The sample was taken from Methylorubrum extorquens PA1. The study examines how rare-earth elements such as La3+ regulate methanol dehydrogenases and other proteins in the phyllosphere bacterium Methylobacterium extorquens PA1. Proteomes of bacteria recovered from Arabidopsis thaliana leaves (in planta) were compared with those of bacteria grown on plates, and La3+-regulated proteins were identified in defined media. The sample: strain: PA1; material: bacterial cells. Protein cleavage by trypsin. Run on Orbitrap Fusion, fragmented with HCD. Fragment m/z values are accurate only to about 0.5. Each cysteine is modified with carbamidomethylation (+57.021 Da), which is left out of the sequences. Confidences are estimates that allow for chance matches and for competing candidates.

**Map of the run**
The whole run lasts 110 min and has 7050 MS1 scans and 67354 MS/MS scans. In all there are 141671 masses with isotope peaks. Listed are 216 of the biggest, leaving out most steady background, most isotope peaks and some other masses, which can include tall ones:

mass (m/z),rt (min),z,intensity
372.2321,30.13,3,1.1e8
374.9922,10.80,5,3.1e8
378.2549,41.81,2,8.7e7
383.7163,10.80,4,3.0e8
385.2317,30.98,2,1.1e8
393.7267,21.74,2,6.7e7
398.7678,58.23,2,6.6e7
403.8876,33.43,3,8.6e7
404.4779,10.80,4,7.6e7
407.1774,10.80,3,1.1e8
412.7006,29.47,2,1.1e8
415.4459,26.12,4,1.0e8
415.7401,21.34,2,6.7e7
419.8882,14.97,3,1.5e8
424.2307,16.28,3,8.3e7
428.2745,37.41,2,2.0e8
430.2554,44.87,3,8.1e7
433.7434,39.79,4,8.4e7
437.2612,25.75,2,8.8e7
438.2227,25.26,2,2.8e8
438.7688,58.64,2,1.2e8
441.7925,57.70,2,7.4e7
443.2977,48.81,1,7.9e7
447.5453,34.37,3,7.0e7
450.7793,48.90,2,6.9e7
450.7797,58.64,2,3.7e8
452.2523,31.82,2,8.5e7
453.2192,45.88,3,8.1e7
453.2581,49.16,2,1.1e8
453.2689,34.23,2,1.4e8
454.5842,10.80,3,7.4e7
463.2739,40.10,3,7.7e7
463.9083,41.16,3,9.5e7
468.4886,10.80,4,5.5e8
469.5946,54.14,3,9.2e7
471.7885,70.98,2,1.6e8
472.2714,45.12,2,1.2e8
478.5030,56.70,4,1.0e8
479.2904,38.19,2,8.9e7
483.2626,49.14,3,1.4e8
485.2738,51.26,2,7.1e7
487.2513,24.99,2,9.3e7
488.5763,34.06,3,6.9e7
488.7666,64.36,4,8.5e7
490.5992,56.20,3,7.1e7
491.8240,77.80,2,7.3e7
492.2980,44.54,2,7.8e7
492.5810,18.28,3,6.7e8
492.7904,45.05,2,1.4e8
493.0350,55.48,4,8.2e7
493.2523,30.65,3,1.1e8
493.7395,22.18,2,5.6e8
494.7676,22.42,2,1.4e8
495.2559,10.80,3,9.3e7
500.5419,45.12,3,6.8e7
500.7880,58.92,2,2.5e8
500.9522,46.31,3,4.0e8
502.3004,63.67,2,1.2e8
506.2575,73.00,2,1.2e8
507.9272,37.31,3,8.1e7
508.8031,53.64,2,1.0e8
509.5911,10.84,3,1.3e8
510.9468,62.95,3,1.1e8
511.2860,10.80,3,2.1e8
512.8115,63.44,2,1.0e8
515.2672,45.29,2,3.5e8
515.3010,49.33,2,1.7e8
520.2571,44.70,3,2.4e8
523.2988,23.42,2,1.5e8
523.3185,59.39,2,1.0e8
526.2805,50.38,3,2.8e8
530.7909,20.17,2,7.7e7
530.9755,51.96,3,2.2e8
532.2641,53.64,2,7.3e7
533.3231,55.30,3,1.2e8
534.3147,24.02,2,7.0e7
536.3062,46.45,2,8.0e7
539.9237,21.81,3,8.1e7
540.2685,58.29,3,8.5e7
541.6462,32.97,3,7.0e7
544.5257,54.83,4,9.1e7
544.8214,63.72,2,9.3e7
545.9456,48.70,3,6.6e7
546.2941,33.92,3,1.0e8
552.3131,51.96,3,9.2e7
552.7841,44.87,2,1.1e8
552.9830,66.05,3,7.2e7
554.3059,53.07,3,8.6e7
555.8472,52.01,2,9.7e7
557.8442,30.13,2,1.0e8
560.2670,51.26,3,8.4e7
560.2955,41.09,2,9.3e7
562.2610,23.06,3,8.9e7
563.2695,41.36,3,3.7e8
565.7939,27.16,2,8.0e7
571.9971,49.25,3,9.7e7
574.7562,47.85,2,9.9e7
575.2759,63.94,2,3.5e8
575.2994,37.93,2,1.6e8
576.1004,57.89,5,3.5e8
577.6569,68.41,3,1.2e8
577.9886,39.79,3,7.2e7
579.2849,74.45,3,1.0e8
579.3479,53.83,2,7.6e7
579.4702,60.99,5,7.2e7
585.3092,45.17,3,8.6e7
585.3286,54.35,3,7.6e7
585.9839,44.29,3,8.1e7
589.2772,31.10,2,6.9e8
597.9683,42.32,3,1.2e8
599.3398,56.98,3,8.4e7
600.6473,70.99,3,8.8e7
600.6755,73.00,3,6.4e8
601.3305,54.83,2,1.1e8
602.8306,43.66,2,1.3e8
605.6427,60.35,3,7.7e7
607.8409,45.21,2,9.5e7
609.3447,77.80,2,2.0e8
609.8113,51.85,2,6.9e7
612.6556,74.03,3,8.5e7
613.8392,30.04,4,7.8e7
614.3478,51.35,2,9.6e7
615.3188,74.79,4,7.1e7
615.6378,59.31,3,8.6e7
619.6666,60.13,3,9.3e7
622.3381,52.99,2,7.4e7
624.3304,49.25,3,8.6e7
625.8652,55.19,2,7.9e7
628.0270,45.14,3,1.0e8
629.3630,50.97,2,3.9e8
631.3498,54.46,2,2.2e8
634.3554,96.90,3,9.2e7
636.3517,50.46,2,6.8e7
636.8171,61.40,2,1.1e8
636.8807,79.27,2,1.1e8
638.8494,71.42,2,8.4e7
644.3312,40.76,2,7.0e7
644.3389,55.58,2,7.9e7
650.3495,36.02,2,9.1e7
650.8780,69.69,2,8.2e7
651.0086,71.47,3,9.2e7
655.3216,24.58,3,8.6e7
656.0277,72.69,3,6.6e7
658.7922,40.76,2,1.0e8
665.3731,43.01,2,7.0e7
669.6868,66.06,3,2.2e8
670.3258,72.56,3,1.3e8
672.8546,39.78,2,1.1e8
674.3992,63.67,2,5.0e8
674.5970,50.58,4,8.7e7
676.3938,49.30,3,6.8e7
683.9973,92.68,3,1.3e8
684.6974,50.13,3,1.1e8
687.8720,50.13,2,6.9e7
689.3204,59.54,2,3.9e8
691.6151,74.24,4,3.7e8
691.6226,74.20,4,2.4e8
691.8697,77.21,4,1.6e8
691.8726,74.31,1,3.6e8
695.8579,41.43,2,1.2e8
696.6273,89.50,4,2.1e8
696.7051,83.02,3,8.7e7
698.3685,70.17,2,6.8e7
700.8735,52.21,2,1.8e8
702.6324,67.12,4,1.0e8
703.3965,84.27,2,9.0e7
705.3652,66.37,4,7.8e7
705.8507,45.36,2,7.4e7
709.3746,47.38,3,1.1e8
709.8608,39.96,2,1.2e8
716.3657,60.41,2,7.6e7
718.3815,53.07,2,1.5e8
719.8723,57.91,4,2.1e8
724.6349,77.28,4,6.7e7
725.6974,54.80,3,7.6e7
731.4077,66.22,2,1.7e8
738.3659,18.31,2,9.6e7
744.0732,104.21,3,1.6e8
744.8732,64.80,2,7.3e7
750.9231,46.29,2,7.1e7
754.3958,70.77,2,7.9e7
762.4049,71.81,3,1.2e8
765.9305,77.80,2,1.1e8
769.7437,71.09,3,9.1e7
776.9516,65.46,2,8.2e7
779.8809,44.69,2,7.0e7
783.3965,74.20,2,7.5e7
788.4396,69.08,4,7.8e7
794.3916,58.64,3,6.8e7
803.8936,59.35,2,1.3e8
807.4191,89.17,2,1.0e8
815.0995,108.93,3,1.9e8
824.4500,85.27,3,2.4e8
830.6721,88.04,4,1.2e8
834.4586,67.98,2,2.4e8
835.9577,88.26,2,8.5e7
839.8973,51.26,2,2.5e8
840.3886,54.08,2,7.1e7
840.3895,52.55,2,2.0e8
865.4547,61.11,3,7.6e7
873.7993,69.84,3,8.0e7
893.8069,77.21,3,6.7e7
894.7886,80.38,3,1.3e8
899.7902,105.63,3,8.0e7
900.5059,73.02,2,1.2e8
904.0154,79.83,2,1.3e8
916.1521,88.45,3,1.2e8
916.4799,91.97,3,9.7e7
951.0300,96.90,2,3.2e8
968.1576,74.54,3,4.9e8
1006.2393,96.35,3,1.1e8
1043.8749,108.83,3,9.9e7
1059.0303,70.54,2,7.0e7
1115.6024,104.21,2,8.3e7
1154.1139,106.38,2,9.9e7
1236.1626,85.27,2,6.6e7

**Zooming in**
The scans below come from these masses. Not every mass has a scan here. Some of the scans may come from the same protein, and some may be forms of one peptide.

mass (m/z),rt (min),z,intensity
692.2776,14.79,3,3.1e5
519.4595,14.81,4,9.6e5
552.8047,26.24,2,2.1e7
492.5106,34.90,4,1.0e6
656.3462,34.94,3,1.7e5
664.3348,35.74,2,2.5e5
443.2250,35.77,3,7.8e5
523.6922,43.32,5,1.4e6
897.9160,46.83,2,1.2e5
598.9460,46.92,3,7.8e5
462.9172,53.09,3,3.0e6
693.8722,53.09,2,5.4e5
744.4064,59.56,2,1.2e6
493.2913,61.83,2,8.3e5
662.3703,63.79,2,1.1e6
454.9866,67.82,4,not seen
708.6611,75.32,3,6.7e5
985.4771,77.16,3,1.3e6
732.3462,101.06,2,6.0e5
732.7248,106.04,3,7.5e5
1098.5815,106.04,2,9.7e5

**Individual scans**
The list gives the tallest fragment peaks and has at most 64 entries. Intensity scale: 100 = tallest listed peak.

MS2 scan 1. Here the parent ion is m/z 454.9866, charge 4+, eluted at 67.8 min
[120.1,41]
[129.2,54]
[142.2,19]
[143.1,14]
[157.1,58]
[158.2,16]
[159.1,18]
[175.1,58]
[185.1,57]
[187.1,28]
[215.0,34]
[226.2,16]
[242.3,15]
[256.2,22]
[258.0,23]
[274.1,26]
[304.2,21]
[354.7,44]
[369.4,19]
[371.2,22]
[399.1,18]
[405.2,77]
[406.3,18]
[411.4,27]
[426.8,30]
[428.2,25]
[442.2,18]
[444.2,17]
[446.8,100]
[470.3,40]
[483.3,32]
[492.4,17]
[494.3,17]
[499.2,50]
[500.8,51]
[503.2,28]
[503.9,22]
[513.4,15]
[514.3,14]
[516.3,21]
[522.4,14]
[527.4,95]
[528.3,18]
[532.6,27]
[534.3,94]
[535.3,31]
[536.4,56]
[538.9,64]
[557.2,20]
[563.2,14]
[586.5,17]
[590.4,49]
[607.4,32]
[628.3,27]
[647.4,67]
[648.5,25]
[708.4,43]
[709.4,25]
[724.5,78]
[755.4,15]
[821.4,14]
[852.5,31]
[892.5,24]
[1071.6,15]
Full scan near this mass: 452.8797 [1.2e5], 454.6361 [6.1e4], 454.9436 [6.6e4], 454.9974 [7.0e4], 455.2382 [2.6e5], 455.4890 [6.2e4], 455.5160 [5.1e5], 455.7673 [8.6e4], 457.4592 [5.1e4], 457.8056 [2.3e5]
Best candidate: KPKDGPDFDAVLEMVR (confidence 99%)
From: Biotin synthase (bioB, A9W8M8, Methylorubrum extorquens)
Annotation:
  120.1 Imm-F
  157.1 y1-H2O
  175.1 y1
  226.2 b2
  256.2 y2-H2O
  274.1 y2
  405.2 y3
  406.3 y3 isotope
  500.8 b9++
  516.3 y4-H2O
  527.4 b10-H2O++
  534.3 y4
  535.3 y4 isotope
  536.4 b10++
  647.4 y5
  648.5 y5 isotope
  1071.6 b10

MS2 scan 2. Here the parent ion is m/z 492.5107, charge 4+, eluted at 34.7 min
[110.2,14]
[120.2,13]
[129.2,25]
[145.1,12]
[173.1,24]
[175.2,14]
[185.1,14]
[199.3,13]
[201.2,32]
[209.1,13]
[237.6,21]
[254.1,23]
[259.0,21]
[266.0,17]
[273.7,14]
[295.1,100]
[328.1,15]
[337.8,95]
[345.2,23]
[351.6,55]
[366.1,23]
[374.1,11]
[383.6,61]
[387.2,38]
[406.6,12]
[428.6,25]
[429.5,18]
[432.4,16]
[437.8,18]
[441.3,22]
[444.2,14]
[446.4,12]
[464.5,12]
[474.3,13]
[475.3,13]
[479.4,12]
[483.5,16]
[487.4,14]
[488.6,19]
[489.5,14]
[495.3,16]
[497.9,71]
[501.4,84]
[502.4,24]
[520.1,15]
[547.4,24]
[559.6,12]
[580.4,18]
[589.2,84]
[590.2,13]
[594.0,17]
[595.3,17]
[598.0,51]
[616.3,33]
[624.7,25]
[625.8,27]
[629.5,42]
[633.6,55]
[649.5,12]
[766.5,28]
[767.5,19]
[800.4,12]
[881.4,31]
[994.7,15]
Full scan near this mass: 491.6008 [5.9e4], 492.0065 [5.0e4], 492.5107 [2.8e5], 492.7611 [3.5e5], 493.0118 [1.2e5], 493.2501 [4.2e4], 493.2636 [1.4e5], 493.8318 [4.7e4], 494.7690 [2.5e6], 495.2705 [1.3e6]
Best candidate: GAHAHDIATVIDHQGVAVR (confidence 99%)
From: Cysteine desulfurase (sufS, A0A1S1NXI1, Methylorubrum extorquens)
Annotation:
  110.2 Imm-H
  129.2 b2
  175.2 y1
  266.0 b3
  295.1 b6++
  345.2 y3
  351.6 b7++
  387.2 b8++
  437.8 b9++
  444.2 y4
  474.3 b5
  487.4 b10++
  497.9 y9++
  501.4 y5
  502.4 y5 isotope
  547.4 y10++
  589.2 b6
  590.2 b6 isotope
  598.0 y11++
  629.5 y6
  633.6 y12++
  766.5 y7
  881.4 y8
  994.7 y9

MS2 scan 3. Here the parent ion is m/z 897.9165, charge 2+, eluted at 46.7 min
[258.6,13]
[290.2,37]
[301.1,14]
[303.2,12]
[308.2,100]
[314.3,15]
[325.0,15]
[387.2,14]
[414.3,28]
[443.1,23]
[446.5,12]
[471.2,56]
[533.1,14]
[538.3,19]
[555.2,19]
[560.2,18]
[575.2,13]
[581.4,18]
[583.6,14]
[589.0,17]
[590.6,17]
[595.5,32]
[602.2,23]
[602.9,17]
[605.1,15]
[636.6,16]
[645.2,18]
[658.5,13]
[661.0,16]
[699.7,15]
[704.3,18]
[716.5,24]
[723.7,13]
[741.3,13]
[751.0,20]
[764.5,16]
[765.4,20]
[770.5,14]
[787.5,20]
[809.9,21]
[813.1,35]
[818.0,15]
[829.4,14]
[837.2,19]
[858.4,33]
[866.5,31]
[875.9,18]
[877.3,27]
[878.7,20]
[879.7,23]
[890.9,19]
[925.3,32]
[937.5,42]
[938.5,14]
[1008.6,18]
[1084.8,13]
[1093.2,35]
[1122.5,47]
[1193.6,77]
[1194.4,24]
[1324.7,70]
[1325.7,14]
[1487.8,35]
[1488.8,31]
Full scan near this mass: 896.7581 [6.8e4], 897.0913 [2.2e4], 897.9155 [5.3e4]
Best candidate: GLHYMANAATEGFEGAR (confidence 99%)
From: Cysteine desulfurase (sufS, A0A1S1NXI1, Methylorubrum extorquens)
Annotation:
  290.2 b3-H2O
  303.2 y3
  308.2 b3
  414.3 y4-H2O
  471.2 b4
  765.4 y7
  787.5 b7
  813.1 y15++
  858.4 b8
  866.5 y8
  937.5 y9
  938.5 y9 isotope
  1008.6 y10
  1122.5 y11
  1193.6 y12
  1194.4 y12 isotope
  1324.7 y13
  1325.7 y13 isotope
  1487.8 y14
  1488.8 y14 isotope

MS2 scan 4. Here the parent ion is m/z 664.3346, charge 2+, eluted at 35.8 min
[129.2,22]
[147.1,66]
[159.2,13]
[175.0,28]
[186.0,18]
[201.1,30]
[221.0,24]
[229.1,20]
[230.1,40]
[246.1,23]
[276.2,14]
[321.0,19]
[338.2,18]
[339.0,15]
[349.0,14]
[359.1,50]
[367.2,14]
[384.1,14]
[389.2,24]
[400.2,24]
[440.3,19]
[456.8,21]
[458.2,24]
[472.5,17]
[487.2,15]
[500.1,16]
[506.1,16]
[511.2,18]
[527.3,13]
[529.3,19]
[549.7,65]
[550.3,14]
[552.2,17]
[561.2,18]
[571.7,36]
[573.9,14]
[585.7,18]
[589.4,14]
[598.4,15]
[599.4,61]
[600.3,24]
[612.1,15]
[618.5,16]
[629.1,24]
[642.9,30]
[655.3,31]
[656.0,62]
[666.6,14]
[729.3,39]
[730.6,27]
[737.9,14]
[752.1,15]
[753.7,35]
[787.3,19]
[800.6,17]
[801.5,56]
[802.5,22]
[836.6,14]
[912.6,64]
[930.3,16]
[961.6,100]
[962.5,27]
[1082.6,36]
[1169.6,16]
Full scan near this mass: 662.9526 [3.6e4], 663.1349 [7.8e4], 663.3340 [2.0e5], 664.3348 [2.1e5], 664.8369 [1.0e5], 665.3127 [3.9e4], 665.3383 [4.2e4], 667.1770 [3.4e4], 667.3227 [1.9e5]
Best candidate: AGTHCAMPLLTR (confidence 99%)
From: Cysteine desulfurase (sufS, A0A1S1NXI1, Methylorubrum extorquens)
Annotation:
  129.2 b2
  175.0 y1
  230.1 b3
  276.2 y2
  367.2 b4
  389.2 y3
  527.3 b5
  549.7 y9++
  598.4 b6
  599.4 y5
  600.3 y5 isotope
  629.1 y11++
  655.3 precursor-H2O++
  729.3 b7
  730.6 y6
  801.5 y7
  802.5 y7 isotope
  961.6 y8
  962.5 y8 isotope

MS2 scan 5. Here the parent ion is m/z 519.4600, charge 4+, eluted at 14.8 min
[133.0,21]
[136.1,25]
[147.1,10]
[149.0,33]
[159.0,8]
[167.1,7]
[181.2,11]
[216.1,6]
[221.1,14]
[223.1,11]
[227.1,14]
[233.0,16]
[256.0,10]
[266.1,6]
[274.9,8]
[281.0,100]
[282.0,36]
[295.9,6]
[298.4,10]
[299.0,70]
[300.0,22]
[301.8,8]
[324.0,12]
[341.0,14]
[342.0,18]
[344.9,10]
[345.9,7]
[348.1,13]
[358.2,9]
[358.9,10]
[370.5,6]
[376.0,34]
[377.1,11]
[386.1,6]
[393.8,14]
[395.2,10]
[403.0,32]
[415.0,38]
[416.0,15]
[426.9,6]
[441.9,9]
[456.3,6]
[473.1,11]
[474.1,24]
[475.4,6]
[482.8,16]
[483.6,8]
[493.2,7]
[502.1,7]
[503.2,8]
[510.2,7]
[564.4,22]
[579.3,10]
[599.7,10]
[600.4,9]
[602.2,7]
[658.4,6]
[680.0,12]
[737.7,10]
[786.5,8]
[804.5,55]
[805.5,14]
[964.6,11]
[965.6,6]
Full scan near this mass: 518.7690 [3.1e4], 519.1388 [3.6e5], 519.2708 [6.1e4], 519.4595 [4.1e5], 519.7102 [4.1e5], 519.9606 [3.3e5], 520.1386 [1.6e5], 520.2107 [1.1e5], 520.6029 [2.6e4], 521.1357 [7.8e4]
Best candidate: TGGCPEDCAYCPQSAHHK (confidence 99%)
From: Biotin synthase (bioB, A9W8M8, Methylorubrum extorquens)
Annotation:
  136.1 Imm-Y
  147.1 y1
  159.0 b2
  216.1 b3
  376.0 b4
  377.1 b4 isotope
  403.0 y7++
  473.1 b5
  482.8 y8++
  564.4 y9++
  579.3 y5
  599.7 y10++
  602.2 b6
  680.0 y11++
  737.7 y12++
  786.5 y7-H2O
  804.5 y7
  805.5 y7 isotope
  964.6 y8
  965.6 y8 isotope

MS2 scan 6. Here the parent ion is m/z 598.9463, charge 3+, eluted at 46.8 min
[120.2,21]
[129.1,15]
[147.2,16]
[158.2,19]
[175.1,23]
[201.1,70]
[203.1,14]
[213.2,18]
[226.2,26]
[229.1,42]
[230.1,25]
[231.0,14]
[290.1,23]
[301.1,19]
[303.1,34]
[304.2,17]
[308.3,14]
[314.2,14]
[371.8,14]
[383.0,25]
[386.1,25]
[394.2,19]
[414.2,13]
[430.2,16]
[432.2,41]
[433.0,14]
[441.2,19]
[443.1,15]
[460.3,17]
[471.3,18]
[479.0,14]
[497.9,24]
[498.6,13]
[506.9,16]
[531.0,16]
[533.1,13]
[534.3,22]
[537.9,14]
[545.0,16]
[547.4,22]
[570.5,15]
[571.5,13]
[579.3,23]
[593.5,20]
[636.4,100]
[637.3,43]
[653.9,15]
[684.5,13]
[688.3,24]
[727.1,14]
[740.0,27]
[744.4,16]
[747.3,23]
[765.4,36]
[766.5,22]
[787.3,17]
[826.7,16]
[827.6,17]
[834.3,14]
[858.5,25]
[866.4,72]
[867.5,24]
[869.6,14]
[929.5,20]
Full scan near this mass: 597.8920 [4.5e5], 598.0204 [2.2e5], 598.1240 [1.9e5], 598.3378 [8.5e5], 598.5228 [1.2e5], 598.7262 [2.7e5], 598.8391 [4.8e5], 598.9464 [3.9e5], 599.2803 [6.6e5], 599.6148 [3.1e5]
The same neutral mass as scan 3, at another charge and at about the same time. The peaks in common include that scan's b3, b4, b7, b8, y3, y7 and y8.
Best candidate: GLHYMANAATEGFEGAR (confidence 99%)
From: Cysteine desulfurase (sufS, A0A1S1NXI1, Methylorubrum extorquens)
Annotation:
  120.2 Imm-F
  175.1 y1
  229.1 y2-NH3
  303.1 y3
  308.3 b3
  414.2 y4-H2O
  432.2 y4
  471.3 b4
  579.3 y5
  636.4 y6
  637.3 y6 isotope
  744.4 y14++
  765.4 y7
  766.5 y7 isotope
  787.3 b7
  858.5 b8
  866.4 y8
  867.5 y8 isotope
  869.6 y16++
  929.5 b9

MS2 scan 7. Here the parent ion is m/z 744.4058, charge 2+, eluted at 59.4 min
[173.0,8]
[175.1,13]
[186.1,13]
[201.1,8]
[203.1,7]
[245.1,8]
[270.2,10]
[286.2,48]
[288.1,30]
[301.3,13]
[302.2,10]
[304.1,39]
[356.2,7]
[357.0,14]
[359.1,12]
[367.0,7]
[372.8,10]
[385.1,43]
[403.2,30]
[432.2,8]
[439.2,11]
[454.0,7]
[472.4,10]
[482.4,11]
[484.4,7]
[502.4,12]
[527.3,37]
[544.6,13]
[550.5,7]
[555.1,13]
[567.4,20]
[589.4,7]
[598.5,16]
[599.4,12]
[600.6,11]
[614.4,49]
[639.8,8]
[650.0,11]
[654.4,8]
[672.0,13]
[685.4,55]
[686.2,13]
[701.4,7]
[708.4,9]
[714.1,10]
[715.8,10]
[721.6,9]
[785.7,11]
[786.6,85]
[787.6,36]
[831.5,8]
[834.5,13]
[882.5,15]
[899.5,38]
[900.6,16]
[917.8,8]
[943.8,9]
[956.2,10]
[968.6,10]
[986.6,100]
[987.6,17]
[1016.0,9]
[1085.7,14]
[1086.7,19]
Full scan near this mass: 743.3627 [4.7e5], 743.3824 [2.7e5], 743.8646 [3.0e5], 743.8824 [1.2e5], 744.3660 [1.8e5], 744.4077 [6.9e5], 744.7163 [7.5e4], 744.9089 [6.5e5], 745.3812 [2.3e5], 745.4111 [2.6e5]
Best candidate: SDTVVSLTASPAAIR (confidence 99%)
From: Biotin synthase (bioB, A9W8M8, Methylorubrum extorquens)
Annotation:
  175.1 y1
  203.1 b2
  270.2 y2-H2O
  288.1 y2
  304.1 b3
  403.2 b4
  484.4 b5-H2O
  502.4 b5
  527.3 y5
  589.4 b6
  614.4 y6
  685.4 y7
  786.6 y8
  787.6 y8 isotope
  882.5 y9-NH3
  899.5 y9
  900.6 y9 isotope
  968.6 y10-H2O
  986.6 y10
  987.6 y10 isotope
  1085.7 y11

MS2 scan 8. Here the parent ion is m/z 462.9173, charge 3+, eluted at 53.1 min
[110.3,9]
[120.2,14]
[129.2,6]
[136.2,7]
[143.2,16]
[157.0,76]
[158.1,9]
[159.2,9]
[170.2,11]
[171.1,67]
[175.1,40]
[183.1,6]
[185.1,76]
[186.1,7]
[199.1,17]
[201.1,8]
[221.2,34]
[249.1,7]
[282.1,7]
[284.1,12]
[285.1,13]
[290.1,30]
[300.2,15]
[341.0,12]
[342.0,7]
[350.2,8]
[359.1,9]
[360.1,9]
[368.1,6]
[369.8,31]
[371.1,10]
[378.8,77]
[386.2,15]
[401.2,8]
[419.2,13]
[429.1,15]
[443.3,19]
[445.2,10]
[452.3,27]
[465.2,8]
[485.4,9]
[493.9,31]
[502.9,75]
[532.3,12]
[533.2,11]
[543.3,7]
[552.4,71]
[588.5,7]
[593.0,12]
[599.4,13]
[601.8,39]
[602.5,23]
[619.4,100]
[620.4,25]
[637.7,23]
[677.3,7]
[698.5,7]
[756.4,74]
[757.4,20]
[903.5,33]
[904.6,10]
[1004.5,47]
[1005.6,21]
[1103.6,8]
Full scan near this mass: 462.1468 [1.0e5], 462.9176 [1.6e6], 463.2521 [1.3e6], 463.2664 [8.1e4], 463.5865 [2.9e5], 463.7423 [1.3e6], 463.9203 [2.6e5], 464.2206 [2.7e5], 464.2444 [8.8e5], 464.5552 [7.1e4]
Best candidate: LAVVTFHSLEDR (confidence 99%)
From: Ribosomal RNA small subunit methyltransferase H (rsmH, A9VW37, Methylorubrum extorquens)
Annotation:
  120.2 Imm-F
  157.0 y1-H2O or a2
  175.1 y1
  185.1 b2
  284.1 b3
  290.1 y2
  378.8 y6++
  401.2 y3-H2O
  419.2 y3
  443.3 y7-H2O++
  452.3 y7++
  502.9 y8++
  532.3 y4
  543.3 y9-H2O++
  552.4 y9++
  593.0 y10-H2O++
  601.8 y10++
  619.4 y5
  620.4 y5 isotope
  637.7 y11++
  756.4 y6
  757.4 y6 isotope
  903.5 y7
  904.6 y7 isotope
  1004.5 y8
  1005.6 y8 isotope
  1103.6 y9

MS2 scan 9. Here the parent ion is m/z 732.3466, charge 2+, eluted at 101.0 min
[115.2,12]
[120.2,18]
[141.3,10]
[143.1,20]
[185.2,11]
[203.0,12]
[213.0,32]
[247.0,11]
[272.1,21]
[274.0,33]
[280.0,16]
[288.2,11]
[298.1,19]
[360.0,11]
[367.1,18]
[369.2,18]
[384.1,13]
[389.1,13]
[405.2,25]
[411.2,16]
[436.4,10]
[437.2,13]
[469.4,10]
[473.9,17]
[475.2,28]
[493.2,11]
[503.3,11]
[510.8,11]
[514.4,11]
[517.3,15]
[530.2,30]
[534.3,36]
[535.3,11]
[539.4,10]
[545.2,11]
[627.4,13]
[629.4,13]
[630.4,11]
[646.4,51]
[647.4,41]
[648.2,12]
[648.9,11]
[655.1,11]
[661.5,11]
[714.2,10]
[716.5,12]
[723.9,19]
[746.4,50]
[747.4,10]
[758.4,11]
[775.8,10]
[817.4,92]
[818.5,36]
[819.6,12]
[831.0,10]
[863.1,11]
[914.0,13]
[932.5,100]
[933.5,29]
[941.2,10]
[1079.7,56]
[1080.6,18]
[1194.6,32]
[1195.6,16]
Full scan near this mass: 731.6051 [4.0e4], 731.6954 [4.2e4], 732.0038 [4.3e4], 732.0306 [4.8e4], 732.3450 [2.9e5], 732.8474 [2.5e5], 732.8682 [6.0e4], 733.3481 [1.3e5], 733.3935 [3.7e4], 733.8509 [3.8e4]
Relative to scan 1, the neutral mass is about 353.24 Da lighter. The peaks in common include scan 1's y2, y3, y4 and y5.
Best candidate: DGPDFDAVLEMVR (confidence 99%)
From: Biotin synthase (bioB, A9W8M8, Methylorubrum extorquens)
Annotation:
  120.2 Imm-F
  274.0 y2
  367.1 b4-H2O
  405.2 y3
  517.3 y4-NH3
  534.3 y4
  535.3 y4 isotope
  646.4 y11++
  647.4 y5
  746.4 y6
  747.4 y6 isotope
  817.4 y7
  818.5 y7 isotope
  932.5 y8
  933.5 y8 isotope
  1079.7 y9
  1080.6 y9 isotope
  1194.6 y10
  1195.6 y10 isotope

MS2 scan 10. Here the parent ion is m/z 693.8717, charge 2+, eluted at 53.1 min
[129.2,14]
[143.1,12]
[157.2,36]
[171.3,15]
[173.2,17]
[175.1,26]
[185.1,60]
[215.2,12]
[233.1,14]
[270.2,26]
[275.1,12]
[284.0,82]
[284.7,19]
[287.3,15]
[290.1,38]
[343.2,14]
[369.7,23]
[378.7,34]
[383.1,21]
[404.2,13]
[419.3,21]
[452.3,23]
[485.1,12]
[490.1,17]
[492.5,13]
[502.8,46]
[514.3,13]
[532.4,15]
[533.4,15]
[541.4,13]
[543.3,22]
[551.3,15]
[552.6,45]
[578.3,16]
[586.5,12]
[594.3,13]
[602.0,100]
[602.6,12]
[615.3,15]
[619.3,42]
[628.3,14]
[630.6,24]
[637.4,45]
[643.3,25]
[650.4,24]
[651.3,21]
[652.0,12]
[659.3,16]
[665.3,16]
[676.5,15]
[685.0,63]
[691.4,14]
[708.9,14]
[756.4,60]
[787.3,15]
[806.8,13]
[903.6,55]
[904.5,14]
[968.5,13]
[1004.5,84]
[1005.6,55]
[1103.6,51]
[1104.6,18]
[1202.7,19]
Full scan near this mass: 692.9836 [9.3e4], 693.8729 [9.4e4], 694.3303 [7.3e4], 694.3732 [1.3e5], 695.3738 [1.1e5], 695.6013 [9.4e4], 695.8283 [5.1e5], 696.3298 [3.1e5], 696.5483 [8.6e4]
Same neutral mass as scan 8, in a different charge state and at about the same time. The peaks in common include scan 8's y7, y7++, y8, y8++, y9, y9++, y10++ and y11++.
Best candidate: LAVVTFHSLEDR (confidence 99%)
From: Ribosomal RNA small subunit methyltransferase H (rsmH, A9VW37, Methylorubrum extorquens)
Annotation:
  157.2 a2
  175.1 y1
  185.1 b2
  290.1 y2
  378.7 y6++
  419.3 y3
  452.3 y7++
  502.8 y8++
  552.6 y9++
  602.0 y10++
  619.3 y5
  637.4 y11++
  685.0 precursor-H2O++
  756.4 y6
  903.6 y7
  904.5 y7 isotope
  968.5 b9
  1004.5 y8
  1005.6 y8 isotope
  1103.6 y9
  1104.6 y9 isotope
  1202.7 y10

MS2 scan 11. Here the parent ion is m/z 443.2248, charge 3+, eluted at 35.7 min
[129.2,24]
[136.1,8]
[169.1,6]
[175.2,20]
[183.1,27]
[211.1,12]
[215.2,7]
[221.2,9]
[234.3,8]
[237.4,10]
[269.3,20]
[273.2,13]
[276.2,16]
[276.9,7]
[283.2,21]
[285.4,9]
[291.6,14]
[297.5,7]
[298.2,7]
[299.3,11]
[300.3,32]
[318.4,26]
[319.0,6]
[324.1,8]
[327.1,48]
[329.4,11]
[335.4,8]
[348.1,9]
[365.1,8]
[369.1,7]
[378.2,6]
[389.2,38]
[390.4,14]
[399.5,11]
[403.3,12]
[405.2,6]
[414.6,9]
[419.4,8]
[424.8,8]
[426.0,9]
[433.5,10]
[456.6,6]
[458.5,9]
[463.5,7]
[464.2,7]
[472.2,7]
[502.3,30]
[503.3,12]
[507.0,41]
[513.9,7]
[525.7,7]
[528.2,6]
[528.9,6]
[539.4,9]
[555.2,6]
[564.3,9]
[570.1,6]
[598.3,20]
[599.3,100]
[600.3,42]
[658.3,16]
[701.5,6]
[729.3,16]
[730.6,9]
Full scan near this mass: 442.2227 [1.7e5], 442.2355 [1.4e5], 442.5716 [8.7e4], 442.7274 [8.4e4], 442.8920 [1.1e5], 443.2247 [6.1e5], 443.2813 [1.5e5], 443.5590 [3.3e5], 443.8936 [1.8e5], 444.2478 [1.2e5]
The same neutral mass as scan 4, in a different charge state and at about the same time. Shared peaks include that scan's b2, b6, b7, y1, y2, y3 and y5.
Best candidate: AGTHCAMPLLTR (confidence 99%)
From: Cysteine desulfurase (sufS, A0A1S1NXI1, Methylorubrum extorquens)
Annotation:
  129.2 b2
  175.2 y1
  276.2 y2
  389.2 y3
  390.4 y3 isotope
  502.3 y4
  503.3 y4 isotope
  598.3 b6
  599.3 y5
  729.3 b7

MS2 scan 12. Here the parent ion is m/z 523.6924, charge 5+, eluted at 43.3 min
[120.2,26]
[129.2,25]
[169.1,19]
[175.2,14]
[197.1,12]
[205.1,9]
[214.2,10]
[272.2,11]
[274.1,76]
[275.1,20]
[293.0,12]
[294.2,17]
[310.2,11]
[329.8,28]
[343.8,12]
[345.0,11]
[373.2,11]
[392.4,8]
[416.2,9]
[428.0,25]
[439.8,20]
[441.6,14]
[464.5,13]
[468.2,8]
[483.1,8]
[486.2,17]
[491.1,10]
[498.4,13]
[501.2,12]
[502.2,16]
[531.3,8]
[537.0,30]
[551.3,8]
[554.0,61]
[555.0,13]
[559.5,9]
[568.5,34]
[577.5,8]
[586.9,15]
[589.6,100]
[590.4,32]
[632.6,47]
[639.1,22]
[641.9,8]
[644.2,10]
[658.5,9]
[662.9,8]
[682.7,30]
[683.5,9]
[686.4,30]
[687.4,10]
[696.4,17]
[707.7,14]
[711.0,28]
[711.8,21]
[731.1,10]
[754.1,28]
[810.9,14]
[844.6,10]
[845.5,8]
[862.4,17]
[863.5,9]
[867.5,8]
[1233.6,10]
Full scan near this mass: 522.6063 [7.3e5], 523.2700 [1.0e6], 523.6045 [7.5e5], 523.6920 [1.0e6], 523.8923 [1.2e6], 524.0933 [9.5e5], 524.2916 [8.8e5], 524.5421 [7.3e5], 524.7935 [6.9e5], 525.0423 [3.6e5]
Best candidate: IAHAHGVPVLLDGAQSAVHRPVDVR (confidence 98%)
From: Cysteine desulfurase (sufS, A0A1S1NXI1, Methylorubrum extorquens)
Annotation:
  175.2 y1
  197.1 b4++
  274.1 y2
  294.2 a3 or b6++
  343.8 b7++
  392.4 b8++
  439.8 y7++ or y12-H2O+++
  498.4 b10++
  568.5 y10++
  632.6 y11++
  686.4 b7
  687.4 b7 isotope
  696.4 y13++
  754.1 y14++

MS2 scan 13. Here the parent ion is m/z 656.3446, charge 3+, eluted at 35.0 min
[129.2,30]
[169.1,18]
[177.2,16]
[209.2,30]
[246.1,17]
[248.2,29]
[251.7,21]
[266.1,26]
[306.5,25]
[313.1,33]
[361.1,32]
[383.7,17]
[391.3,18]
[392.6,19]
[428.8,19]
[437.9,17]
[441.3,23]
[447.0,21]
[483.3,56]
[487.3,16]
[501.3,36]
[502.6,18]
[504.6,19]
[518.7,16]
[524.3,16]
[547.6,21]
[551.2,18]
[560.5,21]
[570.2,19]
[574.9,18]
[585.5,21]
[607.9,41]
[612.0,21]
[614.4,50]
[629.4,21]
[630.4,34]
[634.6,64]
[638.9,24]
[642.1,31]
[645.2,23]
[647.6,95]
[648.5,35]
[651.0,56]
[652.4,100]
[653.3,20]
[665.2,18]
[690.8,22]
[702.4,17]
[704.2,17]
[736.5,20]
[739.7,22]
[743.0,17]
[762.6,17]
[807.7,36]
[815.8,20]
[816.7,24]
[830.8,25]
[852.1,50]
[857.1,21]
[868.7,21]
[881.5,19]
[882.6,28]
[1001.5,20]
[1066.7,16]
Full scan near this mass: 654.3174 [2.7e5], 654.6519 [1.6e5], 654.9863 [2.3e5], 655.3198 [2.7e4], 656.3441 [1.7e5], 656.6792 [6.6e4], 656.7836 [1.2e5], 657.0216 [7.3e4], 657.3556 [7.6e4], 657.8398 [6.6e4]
The same neutral mass as scan 2, in a different charge state and at about the same time. Recurring here: that scan's b2, b3, b9++, b10++, y5, y6, y8 and y10++.
Best candidate: GAHAHDIATVIDHQGVAVR (confidence 99%)
From: Cysteine desulfurase (sufS, A0A1S1NXI1, Methylorubrum extorquens)
Annotation:
  129.2 b2
  169.1 b4++
  248.2 b3-H2O
  266.1 b3
  383.7 y7++
  428.8 b9-H2O++
  437.9 b9++
  483.3 y5-H2O
  487.3 b10++
  501.3 y5
  547.6 y10++
  629.4 y6
  702.4 b7
  762.6 b15++
  881.5 y8

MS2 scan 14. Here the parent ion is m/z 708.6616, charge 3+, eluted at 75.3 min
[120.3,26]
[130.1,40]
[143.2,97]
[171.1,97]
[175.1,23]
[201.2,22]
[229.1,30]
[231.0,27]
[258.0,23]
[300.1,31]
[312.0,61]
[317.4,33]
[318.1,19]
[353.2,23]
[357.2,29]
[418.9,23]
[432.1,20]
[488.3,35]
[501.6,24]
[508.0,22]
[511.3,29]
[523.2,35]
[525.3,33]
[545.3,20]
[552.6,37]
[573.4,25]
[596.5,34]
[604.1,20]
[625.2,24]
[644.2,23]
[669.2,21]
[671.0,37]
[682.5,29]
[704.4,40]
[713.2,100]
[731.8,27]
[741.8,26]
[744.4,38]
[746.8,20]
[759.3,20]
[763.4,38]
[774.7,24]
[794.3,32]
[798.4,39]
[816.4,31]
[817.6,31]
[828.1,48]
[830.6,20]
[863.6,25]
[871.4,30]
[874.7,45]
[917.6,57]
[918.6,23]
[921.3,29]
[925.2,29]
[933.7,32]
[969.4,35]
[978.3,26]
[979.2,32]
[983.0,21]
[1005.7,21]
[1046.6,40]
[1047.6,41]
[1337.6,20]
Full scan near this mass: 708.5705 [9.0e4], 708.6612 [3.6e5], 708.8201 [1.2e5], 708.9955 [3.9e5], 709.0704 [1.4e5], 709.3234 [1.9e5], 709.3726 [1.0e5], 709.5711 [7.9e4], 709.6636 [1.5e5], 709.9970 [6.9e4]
Best candidate: AVIDAMVSCMETGYANVHR (confidence 99%)
From: Cysteine desulfurase (sufS, A0A1S1NXI1, Methylorubrum extorquens)
Annotation:
  143.2 a2
  171.1 b2
  175.1 y1
  312.0 y2
  525.3 y4
  552.6 y14+++
  573.4 a6
  596.5 y5
  604.1 b11++
  669.2 y11++
  713.2 y12++
  759.3 y6
  798.4 y7-H2O
  816.4 y7
  828.1 y14++
  863.6 y15++
  917.6 y8
  918.6 y8 isotope
  921.3 y16++
  1046.6 y9
  1337.6 y11

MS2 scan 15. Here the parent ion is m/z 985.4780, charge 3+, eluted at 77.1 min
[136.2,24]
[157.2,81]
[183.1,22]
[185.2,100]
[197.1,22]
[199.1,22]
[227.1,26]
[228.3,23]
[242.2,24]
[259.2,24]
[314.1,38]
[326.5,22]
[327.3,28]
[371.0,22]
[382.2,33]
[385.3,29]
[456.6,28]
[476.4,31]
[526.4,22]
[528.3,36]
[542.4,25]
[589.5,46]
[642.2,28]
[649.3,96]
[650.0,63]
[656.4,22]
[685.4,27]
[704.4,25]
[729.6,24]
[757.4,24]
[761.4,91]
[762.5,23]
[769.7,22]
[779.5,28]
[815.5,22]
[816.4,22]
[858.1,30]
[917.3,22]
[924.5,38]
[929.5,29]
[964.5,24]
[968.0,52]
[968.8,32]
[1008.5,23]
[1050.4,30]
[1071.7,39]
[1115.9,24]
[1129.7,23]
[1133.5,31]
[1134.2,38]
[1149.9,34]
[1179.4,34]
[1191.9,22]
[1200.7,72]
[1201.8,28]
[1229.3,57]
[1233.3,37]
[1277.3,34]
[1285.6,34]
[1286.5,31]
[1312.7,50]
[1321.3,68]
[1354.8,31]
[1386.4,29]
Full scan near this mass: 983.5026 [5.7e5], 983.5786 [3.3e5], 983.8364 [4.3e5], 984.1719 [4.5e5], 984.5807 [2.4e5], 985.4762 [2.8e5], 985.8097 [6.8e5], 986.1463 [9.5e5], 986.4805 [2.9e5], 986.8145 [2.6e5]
Best candidate: LAEAGLTSYNHNLDTGPEFYGDIISTR (confidence 99%)
From: Biotin synthase (bioB, A9W8M8, Methylorubrum extorquens)
Annotation:
  136.2 Imm-Y
  157.2 a2 or y1-H2O
  185.2 b2
  259.2 y2-NH3
  385.3 b4
  476.4 y4
  589.5 y5
  656.4 b7
  704.4 y6
  761.4 y7
  762.5 y7 isotope
  924.5 y8
  968.0 y17++
  1071.7 y9
  1200.7 y10
  1201.8 y10 isotope
  1285.6 y23++
  1321.3 y24++
  1354.8 y12

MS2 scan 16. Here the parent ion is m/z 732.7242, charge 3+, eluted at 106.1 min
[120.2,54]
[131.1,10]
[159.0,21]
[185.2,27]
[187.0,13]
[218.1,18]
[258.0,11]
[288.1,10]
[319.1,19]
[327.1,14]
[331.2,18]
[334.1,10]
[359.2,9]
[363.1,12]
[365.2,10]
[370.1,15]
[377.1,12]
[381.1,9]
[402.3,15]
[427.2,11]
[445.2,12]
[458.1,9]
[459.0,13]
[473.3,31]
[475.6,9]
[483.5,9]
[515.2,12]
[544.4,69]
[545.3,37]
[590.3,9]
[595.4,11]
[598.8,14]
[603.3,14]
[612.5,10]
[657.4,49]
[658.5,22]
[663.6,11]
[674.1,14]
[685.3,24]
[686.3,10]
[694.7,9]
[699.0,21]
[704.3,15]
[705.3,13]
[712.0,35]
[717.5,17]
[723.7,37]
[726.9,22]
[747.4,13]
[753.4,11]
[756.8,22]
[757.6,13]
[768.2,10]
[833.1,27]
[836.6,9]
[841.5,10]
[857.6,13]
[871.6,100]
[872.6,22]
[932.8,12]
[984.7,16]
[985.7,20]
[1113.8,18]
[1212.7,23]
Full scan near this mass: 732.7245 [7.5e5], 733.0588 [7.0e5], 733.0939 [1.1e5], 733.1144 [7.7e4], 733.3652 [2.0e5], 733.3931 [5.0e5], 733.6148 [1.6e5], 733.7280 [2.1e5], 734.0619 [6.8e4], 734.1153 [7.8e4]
Best candidate: ASFGLYNTTQEIDVLAAALAK (confidence 99%)
From: Cysteine desulfurase (sufS, A0A1S1NXI1, Methylorubrum extorquens)
Annotation:
  120.2 Imm-F
  131.1 a2
  159.0 b2
  218.1 y2
  288.1 b3-H2O
  331.2 y3
  363.1 b4
  402.3 y4
  473.3 y5
  544.4 y6
  612.5 y12-H2O++
  657.4 y7
  658.5 y7 isotope
  663.6 b12++ or y13-NH3++
  712.0 b13-H2O++
  726.9 precursor-H2O+++
  753.4 b7
  871.6 y9
  872.6 y9 isotope
  984.7 y10
  1113.8 y11
  1212.7 b11

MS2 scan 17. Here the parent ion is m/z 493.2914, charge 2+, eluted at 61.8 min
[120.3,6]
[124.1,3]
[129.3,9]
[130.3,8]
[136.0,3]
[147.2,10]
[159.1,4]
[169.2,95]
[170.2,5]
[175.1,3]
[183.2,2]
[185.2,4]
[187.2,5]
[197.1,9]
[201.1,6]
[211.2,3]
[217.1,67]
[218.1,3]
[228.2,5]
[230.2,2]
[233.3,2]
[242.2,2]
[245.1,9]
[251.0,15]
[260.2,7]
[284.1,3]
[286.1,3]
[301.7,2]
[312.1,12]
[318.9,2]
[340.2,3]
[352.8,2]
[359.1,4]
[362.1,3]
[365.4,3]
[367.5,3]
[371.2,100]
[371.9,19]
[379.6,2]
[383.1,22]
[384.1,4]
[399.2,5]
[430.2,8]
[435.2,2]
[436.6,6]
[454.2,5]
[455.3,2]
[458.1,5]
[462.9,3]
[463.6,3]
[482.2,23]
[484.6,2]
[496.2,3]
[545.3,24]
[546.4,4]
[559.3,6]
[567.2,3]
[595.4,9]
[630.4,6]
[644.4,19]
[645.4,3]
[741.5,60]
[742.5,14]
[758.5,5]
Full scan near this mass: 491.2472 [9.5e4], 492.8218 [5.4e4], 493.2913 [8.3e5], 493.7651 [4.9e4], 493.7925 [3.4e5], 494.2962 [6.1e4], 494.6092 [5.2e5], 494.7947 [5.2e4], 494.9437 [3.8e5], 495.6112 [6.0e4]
Best candidate: LMPVDAVLK (confidence 99%)
From: Biotin synthase (bioB, A9W8M8, Methylorubrum extorquens)
Annotation:
  147.2 y1
  217.1 a2
  242.2 y2-H2O
  245.1 b2
  260.2 y2
  371.2 y7++
  545.3 y5
  546.4 y5 isotope
  644.4 y6
  645.4 y6 isotope
  741.5 y7
  742.5 y7 isotope

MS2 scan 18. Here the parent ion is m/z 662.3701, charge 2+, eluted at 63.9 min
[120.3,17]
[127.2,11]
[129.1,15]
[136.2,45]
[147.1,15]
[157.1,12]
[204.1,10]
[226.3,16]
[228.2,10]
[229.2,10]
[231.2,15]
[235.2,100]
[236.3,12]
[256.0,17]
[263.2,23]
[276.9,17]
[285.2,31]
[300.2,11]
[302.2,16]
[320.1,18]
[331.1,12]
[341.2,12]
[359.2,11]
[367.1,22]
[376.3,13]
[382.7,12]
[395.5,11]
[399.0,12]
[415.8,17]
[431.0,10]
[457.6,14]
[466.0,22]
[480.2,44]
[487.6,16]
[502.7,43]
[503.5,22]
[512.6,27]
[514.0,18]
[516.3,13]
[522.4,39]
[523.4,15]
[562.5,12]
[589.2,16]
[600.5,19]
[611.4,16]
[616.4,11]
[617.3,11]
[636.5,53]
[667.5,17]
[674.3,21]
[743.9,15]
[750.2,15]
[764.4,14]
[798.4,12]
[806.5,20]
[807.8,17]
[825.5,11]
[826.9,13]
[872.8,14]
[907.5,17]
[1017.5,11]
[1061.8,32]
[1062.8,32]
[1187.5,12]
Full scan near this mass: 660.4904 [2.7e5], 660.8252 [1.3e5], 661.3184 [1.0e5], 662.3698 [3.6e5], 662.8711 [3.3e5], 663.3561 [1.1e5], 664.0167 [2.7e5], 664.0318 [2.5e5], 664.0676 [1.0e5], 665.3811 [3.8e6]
Best candidate: VYGPTGIGVLYGK (confidence 99%)
From: Cysteine desulfurase (sufS, A0A1S1NXI1, Methylorubrum extorquens)
Annotation:
  129.1 y1-H2O
  136.2 Imm-Y
  147.1 y1
  204.1 y2
  235.2 a2
  263.2 b2
  302.2 b3-H2O
  320.1 b3
  480.2 y4
  502.7 y10++
  522.4 y11-H2O++
  636.5 y6
  806.5 y8
  907.5 y9
  1061.8 y11

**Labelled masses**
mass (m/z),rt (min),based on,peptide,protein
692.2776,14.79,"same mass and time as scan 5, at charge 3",TGGCPEDCAYCPQSAHHK,bioB
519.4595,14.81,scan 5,TGGCPEDCAYCPQSAHHK,bioB
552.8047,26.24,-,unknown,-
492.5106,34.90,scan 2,GAHAHDIATVIDHQGVAVR,sufS
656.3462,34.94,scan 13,GAHAHDIATVIDHQGVAVR,sufS
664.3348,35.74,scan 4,AGTHCAMPLLTR,sufS
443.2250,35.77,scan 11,AGTHCAMPLLTR,sufS
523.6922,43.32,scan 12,IAHAHGVPVLLDGAQSAVHRPVDVR,sufS
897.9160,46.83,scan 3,GLHYMANAATEGFEGAR,sufS
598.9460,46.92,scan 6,GLHYMANAATEGFEGAR,sufS
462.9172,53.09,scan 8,LAVVTFHSLEDR,rsmH
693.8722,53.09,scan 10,LAVVTFHSLEDR,rsmH
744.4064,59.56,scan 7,SDTVVSLTASPAAIR,bioB
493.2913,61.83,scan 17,LMPVDAVLK,bioB
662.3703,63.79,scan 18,VYGPTGIGVLYGK,sufS
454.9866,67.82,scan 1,KPKDGPDFDAVLEMVR,bioB
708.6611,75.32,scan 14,AVIDAMVSCMETGYANVHR,sufS
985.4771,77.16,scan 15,LAEAGLTSYNHNLDTGPEFYGDIISTR,bioB
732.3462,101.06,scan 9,DGPDFDAVLEMVR,bioB
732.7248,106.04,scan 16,ASFGLYNTTQEIDVLAAALAK,sufS
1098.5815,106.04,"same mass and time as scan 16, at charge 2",ASFGLYNTTQEIDVLAAALAK,sufS

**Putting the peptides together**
- Scans 1, 5, 7, 9, 15 and 17: 6 peptides of Biotin synthase (bioB, A9W8M8, Methylorubrum extorquens). These scans cover residues 2-16, 62-79, 88-96, 117-132 and 156-182 of its 335 residues.
- Scans 2, 3, 4, 6, 11, 12, 13, 14, 16 and 18: 7 peptides of Cysteine desulfurase (sufS, A0A1S1NXI1, Methylorubrum extorquens). These scans cover residues 49-84, 201-225, 239-251, 353-383 and 392-412 of its 418 residues.